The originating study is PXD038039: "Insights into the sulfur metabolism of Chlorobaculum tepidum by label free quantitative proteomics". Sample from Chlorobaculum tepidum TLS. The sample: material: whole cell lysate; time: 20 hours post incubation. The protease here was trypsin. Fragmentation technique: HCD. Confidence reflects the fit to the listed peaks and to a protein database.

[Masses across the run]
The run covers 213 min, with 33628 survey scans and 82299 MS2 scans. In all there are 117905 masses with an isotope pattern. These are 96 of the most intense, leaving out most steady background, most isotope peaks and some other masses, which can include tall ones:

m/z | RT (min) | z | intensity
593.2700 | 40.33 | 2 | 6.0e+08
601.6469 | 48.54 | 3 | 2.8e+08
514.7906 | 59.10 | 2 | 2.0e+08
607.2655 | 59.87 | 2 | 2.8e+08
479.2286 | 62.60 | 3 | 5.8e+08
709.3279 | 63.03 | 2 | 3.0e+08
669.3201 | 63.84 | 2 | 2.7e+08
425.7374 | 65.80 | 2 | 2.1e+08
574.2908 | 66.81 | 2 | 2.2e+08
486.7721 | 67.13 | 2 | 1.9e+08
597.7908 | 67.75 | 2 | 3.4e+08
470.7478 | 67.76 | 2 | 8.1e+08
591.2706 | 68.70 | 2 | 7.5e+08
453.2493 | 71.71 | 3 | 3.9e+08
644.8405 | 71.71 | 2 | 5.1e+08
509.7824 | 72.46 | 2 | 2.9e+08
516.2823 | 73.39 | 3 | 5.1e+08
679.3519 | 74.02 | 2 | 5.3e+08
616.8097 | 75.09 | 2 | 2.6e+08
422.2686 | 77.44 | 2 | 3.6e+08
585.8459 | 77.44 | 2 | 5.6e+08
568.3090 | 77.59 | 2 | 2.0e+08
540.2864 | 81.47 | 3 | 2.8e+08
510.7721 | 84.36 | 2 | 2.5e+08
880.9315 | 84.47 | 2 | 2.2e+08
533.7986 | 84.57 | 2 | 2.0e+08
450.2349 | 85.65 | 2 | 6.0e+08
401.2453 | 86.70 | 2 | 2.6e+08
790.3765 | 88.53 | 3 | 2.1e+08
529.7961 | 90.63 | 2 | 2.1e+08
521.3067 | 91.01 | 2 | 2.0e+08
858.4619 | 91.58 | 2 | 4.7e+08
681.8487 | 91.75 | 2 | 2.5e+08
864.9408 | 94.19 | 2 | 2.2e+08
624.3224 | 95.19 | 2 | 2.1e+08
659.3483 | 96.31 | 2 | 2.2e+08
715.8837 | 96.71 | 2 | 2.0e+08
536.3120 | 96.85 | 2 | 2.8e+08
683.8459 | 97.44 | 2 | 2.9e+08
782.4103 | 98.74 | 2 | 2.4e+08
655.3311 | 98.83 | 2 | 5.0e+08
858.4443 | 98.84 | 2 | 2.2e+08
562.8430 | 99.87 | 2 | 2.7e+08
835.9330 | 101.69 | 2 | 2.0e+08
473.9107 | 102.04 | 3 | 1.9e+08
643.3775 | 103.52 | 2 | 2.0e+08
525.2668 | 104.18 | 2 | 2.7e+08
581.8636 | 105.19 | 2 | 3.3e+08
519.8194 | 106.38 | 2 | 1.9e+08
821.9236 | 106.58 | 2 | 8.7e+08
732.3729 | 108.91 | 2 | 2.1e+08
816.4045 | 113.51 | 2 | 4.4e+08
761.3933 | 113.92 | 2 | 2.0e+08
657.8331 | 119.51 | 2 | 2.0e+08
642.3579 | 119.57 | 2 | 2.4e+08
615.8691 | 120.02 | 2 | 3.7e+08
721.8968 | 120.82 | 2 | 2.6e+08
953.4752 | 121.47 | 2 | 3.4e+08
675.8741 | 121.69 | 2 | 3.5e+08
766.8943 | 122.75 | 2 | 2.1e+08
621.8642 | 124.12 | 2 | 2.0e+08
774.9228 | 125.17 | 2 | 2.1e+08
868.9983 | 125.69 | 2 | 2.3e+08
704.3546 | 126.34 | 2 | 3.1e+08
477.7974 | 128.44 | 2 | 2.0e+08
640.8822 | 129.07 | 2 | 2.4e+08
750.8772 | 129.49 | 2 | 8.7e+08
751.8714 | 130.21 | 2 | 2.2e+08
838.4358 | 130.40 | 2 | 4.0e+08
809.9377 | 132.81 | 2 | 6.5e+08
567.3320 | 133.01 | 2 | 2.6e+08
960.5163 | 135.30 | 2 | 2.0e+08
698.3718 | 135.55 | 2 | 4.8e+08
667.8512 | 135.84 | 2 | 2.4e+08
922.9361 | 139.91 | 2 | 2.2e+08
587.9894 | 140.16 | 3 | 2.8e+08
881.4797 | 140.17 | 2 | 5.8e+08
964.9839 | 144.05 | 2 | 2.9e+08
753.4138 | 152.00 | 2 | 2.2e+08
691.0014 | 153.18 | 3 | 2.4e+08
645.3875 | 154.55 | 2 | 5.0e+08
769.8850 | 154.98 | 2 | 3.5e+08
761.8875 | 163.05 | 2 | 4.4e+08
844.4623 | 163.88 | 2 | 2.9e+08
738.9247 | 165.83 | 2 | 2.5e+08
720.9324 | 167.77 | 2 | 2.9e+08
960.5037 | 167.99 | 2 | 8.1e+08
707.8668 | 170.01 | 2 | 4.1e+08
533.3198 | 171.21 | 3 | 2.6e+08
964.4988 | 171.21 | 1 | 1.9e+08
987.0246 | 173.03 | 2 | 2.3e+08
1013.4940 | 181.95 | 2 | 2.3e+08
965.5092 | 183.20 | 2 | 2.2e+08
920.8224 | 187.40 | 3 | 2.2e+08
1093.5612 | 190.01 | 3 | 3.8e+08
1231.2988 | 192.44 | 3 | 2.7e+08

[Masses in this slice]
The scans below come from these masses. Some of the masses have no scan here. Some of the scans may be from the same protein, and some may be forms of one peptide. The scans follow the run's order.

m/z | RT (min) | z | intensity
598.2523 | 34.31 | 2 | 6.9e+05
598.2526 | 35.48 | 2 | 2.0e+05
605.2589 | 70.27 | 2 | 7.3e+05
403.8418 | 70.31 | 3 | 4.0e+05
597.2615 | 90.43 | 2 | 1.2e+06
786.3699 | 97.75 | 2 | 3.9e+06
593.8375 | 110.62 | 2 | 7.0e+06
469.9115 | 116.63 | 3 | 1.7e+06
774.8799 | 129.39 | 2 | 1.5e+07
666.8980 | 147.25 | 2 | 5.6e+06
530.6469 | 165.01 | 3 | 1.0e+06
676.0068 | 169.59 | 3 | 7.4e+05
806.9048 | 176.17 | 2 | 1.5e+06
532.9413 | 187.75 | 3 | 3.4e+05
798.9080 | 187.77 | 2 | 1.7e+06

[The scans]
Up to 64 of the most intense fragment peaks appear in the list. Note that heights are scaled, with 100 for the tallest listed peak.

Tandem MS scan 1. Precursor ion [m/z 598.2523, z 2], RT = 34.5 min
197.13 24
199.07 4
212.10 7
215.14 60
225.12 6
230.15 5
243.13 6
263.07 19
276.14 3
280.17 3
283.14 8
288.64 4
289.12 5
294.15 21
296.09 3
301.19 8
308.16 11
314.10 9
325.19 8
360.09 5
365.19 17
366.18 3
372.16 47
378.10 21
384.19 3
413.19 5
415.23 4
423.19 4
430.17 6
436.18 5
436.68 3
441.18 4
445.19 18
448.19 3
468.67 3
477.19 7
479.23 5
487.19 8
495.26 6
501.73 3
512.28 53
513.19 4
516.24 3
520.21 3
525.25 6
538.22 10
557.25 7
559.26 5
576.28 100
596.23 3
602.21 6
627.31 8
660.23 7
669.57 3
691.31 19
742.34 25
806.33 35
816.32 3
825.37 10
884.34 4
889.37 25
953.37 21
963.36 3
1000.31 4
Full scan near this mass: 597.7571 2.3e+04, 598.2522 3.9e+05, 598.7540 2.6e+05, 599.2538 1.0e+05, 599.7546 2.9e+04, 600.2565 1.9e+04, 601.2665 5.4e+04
Peaks accounted for: y2 294.15, y3 365.19, y4 479.23, y5 576.28, y5^2 288.64, y6 691.31, y7 806.33, y8 953.37, y8^2 477.19, b2 243.13, y2-64 230.15, y2-18 276.14, y3-64 301.19, y4-64 415.23, y5-64 512.28, y5-17 559.26, y6-64 627.31, y7-64 742.34, y8-64 889.37, y8-64^2 445.19, y8-17^2 468.67, b2-18 225.12, b3-18 372.16, b4-18 487.19, b5-18 602.21, b8-18 884.34, a2 215.14, internal PN 212.10, internal M(+15.99)D 263.07, internal PNA 283.14, internal M(+15.99)DD 378.10, internal PNAM(+15.99) 430.17
Putative IDs: {"EIM(+15.99)DDPNAM(+15.99)K": "very strong, 99%"}
Source protein: Transcription antitermination protein NusB (nusB, Q8KBS4)

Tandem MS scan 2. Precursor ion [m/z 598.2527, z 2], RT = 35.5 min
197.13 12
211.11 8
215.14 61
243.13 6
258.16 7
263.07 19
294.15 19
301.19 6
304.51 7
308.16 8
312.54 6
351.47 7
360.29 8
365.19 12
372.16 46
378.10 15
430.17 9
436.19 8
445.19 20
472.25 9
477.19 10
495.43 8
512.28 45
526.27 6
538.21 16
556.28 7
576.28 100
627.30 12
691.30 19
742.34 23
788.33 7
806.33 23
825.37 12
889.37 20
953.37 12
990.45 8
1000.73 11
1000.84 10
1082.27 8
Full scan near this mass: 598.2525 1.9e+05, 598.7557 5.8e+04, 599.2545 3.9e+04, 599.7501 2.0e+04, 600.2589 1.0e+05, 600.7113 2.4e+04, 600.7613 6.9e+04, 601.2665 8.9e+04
Same precursor as scan 1. Recurring here: that scan's b2, y2, y3, y5, y6, y7, y8 and y8^2.
Peaks accounted for: y2 294.15, y3 365.19, y5 576.28, y6 691.30, y7 806.33, y8 953.37, y8^2 477.19, b2 243.13, y3-64 301.19, y5-64 512.28, y7-64 742.34, y7-18 788.33, y8-64 889.37, y8-64^2 445.19, b3-18 372.16, a2 215.14, internal M(+15.99)D 263.07, internal M(+15.99)DD 378.10, internal PNAM(+15.99) 430.17
Putative IDs: {"EIM(+15.99)DDPNAM(+15.99)K": "very strong, 99%"}
Source protein: Transcription antitermination protein NusB (nusB, Q8KBS4)

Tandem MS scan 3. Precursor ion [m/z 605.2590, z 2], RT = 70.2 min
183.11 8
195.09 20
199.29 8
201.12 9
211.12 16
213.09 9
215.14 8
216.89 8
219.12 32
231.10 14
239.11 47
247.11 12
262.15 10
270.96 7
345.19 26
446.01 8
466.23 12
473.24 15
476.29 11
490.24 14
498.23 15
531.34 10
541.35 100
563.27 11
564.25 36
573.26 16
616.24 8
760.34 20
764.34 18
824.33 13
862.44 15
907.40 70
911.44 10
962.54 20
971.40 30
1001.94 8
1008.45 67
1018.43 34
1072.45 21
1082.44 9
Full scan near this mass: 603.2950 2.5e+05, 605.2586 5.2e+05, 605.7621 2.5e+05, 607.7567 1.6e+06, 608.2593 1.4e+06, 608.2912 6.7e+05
Peaks accounted for: y2 262.15, y6 824.33, y7 971.40, y8 1072.45, b2 239.11, y3-64 345.19, y6-64 760.34, y7-64 907.40, y8-64 1008.45, a2 211.12, precursor-64^2 573.26
Putative IDs: {"HTFNWDM(+15.99)SR": "very strong, 99%"}
Source protein: Transcription antitermination protein NusB (nusB, Q8KBS4)

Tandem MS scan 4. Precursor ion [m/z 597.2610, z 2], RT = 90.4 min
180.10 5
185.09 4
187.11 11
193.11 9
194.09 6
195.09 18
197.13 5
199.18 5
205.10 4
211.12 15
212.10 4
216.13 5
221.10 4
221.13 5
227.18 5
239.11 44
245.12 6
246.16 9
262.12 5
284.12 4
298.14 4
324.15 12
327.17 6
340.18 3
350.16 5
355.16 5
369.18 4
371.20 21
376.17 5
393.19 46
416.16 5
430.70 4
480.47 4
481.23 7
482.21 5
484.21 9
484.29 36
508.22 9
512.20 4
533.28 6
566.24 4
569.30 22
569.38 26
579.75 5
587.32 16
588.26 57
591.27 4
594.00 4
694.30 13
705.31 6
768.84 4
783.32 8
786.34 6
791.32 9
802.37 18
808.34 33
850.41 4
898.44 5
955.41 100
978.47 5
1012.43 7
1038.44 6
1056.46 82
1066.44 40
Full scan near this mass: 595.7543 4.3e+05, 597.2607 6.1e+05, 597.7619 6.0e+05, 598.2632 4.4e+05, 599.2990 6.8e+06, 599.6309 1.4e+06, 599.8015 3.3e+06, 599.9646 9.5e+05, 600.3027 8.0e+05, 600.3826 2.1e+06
Compared with scan 3, the neutral mass is about 16.00 Da lighter. The peaks in common include scan 3's b2. Shifted by that mass: that scan's y6 to 808.34, y7 to 955.41, y8 to 1056.46.
Peaks accounted for: y3 393.19, y4 508.22, y5 694.30, y6 808.34, y7 955.41, y8 1056.46, b2 239.11, y2-17 245.12, y3-17 376.17, y6-17 791.32, y8-18 1038.44, b2-18 221.10, b4-18 482.21, b6-18 783.32, a2 211.12, precursor-18^2 588.26, internal FN 262.12, internal NWD 416.16
Putative IDs: {"HTFNWDMSR": "very strong, 99%"}
Source protein: Transcription antitermination protein NusB (nusB, Q8KBS4)

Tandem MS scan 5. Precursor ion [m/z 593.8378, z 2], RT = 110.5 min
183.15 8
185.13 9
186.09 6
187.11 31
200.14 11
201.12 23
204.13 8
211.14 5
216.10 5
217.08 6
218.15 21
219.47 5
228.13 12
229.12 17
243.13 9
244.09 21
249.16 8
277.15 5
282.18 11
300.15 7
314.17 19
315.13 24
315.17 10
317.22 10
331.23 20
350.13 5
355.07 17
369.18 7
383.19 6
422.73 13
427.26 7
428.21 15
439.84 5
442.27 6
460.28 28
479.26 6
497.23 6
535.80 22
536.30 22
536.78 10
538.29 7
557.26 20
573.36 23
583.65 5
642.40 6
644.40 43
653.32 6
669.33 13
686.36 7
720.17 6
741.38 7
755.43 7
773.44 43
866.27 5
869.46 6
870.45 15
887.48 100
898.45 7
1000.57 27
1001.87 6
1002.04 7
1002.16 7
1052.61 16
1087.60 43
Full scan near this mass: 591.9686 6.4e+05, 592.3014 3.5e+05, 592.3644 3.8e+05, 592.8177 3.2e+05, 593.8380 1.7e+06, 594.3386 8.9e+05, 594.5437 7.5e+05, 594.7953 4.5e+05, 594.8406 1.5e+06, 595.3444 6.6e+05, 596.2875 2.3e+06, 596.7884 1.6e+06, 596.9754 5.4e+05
Peaks accounted for: y2 218.15, y3 331.23, y4 460.28, y5 573.36, y6 644.40, y7 773.44, y8 887.48, y9 1000.57, y10 1087.60, b2 187.11, y2-18 200.14, y2-17 201.12, y4-18 442.27, y7-18 755.43, y8-17 870.45, b3-18 282.18, internal AI 185.13, internal NE-28 216.10, internal IN 228.13, internal IE 243.13, internal NE 244.09, internal EAI 314.17, internal NEA 315.13, internal SIN 315.17, internal AIEI 427.26, internal INEA 428.21
Putative IDs: {"VSINEAIEIAK": "very strong, 99%"}
Source protein: Transcription antitermination protein NusB (nusB, Q8KBS4)

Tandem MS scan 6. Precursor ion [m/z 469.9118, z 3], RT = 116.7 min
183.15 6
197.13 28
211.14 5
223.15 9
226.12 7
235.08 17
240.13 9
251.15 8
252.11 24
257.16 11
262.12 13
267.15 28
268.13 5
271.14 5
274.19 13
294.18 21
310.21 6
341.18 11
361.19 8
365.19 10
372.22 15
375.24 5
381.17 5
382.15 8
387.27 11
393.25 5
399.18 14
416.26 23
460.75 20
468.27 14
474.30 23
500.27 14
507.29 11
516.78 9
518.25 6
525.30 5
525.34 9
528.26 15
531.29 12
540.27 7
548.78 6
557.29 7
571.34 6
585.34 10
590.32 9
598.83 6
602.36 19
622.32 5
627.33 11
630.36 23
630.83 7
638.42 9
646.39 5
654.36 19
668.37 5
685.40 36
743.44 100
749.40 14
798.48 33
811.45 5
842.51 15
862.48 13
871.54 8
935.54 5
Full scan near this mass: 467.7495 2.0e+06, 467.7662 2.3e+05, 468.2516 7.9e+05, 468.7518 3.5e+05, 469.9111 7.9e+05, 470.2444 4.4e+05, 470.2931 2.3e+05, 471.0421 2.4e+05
Peaks accounted for: y2 274.19, y3 387.27, y4 474.30, y5 602.36, y6 749.40, y7 862.48, y8^2 500.27, y9^2 557.29, y10^2 630.83, y2-17 257.16, y5-17 585.34, y6-64 685.40, y7-64 798.48, y8-64 935.54, y8-64^2 468.27, y9-64^2 525.30, y9-17^2 548.78, y10-64^2 598.83, y10-17^2 622.32, a2 267.15, internal NHL 365.19, internal FNH 399.18
Putative IDs: {"FFNHLM(+15.99)QSIVR": "very strong, 99%"}
Source protein: Transcription antitermination protein NusB (nusB, Q8KBS4)
Apparently also in the isolation window: SVKPLIVNGVKPSIATVR, 4+, precursor 470.29. Ions: y3 375.24, b5 525.34, b6 638.42, y6 646.39, y7 743.44, y8 871.54

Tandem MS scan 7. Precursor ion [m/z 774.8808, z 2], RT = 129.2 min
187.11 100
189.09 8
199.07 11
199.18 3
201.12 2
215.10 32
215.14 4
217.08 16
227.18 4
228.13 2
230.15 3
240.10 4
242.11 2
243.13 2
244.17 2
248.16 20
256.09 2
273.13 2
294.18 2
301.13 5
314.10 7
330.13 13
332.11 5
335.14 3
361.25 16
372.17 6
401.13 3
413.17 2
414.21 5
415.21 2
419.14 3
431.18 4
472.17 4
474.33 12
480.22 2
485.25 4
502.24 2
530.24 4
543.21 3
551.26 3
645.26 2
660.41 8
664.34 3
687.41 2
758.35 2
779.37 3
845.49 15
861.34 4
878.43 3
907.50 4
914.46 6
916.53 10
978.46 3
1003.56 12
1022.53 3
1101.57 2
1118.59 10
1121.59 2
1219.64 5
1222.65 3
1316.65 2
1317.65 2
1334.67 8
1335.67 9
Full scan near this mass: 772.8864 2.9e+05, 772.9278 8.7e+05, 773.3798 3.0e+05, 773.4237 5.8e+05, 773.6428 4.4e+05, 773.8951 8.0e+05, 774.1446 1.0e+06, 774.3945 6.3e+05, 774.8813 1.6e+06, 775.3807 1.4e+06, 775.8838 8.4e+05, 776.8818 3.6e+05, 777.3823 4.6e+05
Peaks accounted for: y2 248.16, y3 361.25, y4 474.33, y5 660.41, y7 845.49, y8 916.53, y9 1003.56, y10 1118.59, y11 1219.64, y12 1334.67, b2 215.10, b3 330.13, b4 431.18, y2-18 230.15, y10-17 1101.57, y12-18 1316.65, y12-17 1317.65, b4-18 413.17, a2 187.11, internal DT-28 189.09, internal DT-18 199.07, internal LL-28 199.18, internal LT 215.14, internal DT 217.08, internal LL 227.18, internal NW-28 273.13, internal NW 301.13, internal DTD-18 314.10, internal DTD 332.11, internal ANW 372.17, internal NWL 414.21, internal DTDS 419.14, internal ANWL 485.25, y12 13C 1335.67
Putative IDs: {"DVDTDSAANWLLTK": "very strong, 99%"}
Source protein: Transcription antitermination protein NusB (nusB, Q8KBS4)

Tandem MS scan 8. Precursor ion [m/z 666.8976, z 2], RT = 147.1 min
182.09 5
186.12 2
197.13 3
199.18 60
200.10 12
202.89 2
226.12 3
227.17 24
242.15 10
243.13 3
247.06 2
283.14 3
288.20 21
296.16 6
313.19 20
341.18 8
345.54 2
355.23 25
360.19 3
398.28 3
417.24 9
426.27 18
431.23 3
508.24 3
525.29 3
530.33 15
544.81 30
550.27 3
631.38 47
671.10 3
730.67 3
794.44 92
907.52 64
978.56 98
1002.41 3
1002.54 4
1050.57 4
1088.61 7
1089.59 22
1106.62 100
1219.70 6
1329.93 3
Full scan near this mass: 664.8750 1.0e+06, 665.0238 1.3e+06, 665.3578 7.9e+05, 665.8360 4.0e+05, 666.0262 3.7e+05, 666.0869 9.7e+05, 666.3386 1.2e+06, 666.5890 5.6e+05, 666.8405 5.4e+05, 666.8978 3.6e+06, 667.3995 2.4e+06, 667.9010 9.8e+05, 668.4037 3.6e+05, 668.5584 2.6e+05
Peaks accounted for: y2 288.20, y3 417.24, y4 530.33, y5 631.38, y6 794.44, y7 907.52, y8 978.56, y9 1106.62, y10 1219.70, b2 227.17, b3 355.23, b4 426.27, y9-18 1088.61, y9-17 1089.59, y9-18^2 544.81, a2 199.18, a4 398.28, internal QA 200.10, internal IQ 242.15, internal LE 243.13, internal IQA 313.19
Putative IDs: {"IIQALYTLELR": "very strong, 99%"}
Source protein: Transcription antitermination protein NusB (nusB, Q8KBS4)

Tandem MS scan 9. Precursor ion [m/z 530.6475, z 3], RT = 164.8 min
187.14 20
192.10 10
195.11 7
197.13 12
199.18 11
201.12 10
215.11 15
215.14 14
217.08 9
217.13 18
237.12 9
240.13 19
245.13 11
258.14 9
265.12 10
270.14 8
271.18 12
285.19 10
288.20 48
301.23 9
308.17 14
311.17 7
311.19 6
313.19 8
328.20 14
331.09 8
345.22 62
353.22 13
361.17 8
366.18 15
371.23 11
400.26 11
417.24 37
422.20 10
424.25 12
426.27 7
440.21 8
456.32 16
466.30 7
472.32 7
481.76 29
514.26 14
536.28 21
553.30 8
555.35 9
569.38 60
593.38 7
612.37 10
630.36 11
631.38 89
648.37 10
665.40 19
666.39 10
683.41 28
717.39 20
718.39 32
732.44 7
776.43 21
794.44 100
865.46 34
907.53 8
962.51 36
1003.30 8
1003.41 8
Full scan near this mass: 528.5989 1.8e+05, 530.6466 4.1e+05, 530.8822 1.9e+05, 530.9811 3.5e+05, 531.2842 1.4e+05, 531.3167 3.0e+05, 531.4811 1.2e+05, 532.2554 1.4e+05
Compared with scan 8, the neutral mass is about 257.14 Da heavier. Recurring here: scan 8's y2, y3, y5, y6 and y7. Moved by the same mass: scan 8's b3 to 612.37 (b5 here), b4 to 683.41 (b6 here).
Peaks accounted for: y2 288.20, y3 417.24, y5 631.38, y6 794.44, y7 907.53, b2 258.14, b3 371.23, b5 612.37, b6 683.41, y2-17 271.18, y6-18 776.43, b2-18 240.13, b3-18 353.22, b4-18 466.30, b6-18 665.40, internal IQA 313.19, internal IIQA 426.27
Putative IDs: {"EKIIQALYTLELR": "very strong, 99%"}
Source protein: Transcription antitermination protein NusB (nusB, Q8KBS4)

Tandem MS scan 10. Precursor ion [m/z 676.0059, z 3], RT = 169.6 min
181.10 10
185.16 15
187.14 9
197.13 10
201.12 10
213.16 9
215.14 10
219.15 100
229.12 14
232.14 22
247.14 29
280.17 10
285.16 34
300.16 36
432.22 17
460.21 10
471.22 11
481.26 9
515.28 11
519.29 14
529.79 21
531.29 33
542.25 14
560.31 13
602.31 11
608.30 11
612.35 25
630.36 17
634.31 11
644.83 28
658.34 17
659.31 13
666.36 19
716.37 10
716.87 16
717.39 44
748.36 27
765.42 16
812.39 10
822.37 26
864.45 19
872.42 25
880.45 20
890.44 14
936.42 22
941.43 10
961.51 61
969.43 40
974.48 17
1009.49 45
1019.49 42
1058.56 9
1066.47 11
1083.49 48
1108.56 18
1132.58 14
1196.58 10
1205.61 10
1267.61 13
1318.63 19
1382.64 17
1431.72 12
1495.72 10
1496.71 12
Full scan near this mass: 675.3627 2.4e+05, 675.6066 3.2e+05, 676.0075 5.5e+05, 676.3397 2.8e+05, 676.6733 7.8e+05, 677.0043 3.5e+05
Peaks accounted for: y2 232.14, y3^2 181.10, y4 432.22, y5 560.31, y7 822.37, y8 936.42, y9 1083.49, y9^2 542.25, y10 1196.58, y11 1267.61, y11^2 634.31, y12 1382.64, y13 1495.72, y13^2 748.36, y16^2 890.44, b2 247.14, b5 531.29, y8-64 872.42, y9-64 1019.49, y9-17 1066.47, y10-64 1132.58, y11-64^2 602.31, y12-64 1318.63, y13-64 1431.72, y13-64^2 716.37, a2 219.15, internal NGI 285.16, internal LDA 300.16, y13-64^2 13C 716.87, y13 13C 1496.71
Putative IDs: {"FVNGILDAIFNDM(+15.99)KAEGR": "very strong, 99%"}
Source protein: Transcription antitermination protein NusB (nusB, Q8KBS4)

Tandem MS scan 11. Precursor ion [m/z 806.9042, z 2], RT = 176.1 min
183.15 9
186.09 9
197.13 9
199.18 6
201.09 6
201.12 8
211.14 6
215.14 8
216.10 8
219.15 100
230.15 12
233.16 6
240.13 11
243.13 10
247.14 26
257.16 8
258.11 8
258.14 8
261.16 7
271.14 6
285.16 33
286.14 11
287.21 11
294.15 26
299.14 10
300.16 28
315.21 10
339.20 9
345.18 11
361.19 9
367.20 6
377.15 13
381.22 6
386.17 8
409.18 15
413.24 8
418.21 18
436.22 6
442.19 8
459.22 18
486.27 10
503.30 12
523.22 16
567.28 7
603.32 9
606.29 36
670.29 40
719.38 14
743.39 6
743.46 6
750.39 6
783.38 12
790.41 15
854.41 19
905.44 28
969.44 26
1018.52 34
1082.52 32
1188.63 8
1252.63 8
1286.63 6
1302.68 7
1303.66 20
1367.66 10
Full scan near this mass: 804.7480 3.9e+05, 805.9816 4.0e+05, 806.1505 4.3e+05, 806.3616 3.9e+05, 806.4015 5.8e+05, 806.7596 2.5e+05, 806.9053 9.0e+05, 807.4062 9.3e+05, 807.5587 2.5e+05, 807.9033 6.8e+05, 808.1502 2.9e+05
Compared with scan 10, the neutral mass is about 413.20 Da lighter. Recurring here: scan 10's b2. Shifted by that mass: that scan's y7 to 409.18 (y3 here), y8 to 523.22 (y4 here), y9 to 670.29 (y5 here), y10 to 783.38 (y6 here), y11 to 854.41 (y7 here).
Peaks accounted for: y2 294.15, y3 409.18, y4 523.22, y5 670.29, y6 783.38, y7 854.41, y8 969.44, y9 1082.52, y11 1252.63, b2 247.14, b3 361.19, b4 418.21, y2-64 230.15, y3-64 345.18, y4-64 459.22, y5-64 606.29, y6-64 719.38, y7-64 790.41, y8-64 905.44, y9-64 1018.52, y11-64 1188.63, y12-64 1302.68, a2 219.15, internal VNG 271.14, internal NGI 285.16, internal LDA 300.16, internal FND 377.15, internal ILDA 413.24
Putative IDs: {"FVNGILDAIFNDM(+15.99)K": "very strong, 99%"}
Source protein: Transcription antitermination protein NusB (nusB, Q8KBS4)

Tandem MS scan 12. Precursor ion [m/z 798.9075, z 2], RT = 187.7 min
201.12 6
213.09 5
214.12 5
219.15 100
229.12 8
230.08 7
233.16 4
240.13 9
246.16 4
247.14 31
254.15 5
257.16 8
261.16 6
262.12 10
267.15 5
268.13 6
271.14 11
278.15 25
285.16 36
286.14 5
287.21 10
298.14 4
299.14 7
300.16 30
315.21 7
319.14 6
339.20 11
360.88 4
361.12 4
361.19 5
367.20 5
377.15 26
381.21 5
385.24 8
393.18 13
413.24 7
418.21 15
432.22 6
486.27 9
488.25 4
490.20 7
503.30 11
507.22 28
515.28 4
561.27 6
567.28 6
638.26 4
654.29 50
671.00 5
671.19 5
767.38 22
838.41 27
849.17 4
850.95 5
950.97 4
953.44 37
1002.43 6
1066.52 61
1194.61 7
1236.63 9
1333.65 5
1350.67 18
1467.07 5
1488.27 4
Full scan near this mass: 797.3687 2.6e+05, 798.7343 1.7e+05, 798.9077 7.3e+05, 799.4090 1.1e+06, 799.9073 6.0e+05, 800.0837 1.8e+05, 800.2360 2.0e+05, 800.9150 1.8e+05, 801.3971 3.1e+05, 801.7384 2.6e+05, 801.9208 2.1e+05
Compared with scan 11, this peptide measures about 15.99 Da lighter. Recurring here: scan 11's b2, b3 and b4. Shifted by that mass: scan 11's y2 to 278.15, y3 to 393.18, y4 to 507.22, y5 to 654.29, y6 to 767.38.
Peaks accounted for: y2 278.15, y3 393.18, y4 507.22, y5 654.29, y6 767.38, y7 838.41, y8 953.44, y9 1066.52, y11 1236.63, y12 1350.67, b2 247.14, b3 361.19, b4 418.21, y4-17 490.20, y12-17 1333.65, a2 219.15, internal LD-28 201.12, internal VN 214.12, internal LD 229.12, internal ND 230.08, internal IF-28 233.16, internal IF 261.16, internal FN 262.12, internal VNG 271.14, internal NGI 285.16, internal LDA 300.16, internal NDM 361.12, internal FND 377.15, internal ILDA 413.24
Putative IDs: {"FVNGILDAIFNDMK": "very strong, 99%"}
Source protein: Transcription antitermination protein NusB (nusB, Q8KBS4)

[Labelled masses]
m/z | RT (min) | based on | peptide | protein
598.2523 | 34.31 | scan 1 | EIM(+15.99)DDPNAM(+15.99)K | nusB
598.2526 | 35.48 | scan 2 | EIM(+15.99)DDPNAM(+15.99)K | nusB
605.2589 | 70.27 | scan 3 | HTFNWDM(+15.99)SR | nusB
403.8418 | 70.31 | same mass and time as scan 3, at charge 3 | HTFNWDM(+15.99)SR | nusB
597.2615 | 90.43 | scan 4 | HTFNWDMSR | nusB
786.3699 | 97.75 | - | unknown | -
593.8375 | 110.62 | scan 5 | VSINEAIEIAK | nusB
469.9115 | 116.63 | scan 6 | FFNHLM(+15.99)QSIVR | nusB
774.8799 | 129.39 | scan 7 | DVDTDSAANWLLTK | nusB
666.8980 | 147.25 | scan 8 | IIQALYTLELR | nusB
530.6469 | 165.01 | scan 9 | EKIIQALYTLELR | nusB
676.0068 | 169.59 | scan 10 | FVNGILDAIFNDM(+15.99)KAEGR | nusB
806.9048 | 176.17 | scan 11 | FVNGILDAIFNDM(+15.99)K | nusB
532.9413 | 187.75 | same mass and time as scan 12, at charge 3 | FVNGILDAIFNDMK | nusB
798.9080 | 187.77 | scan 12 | FVNGILDAIFNDMK | nusB

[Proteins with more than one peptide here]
- Scans 1, 2, 3, 4, 5, 6, 7, 8, 9, 10, 11 and 12: 9 peptides of Transcription antitermination protein NusB (nusB, Q8KBS4). These scans cover residues 10-57, 69-77, 103-113 and 124-141 of its 164 residues.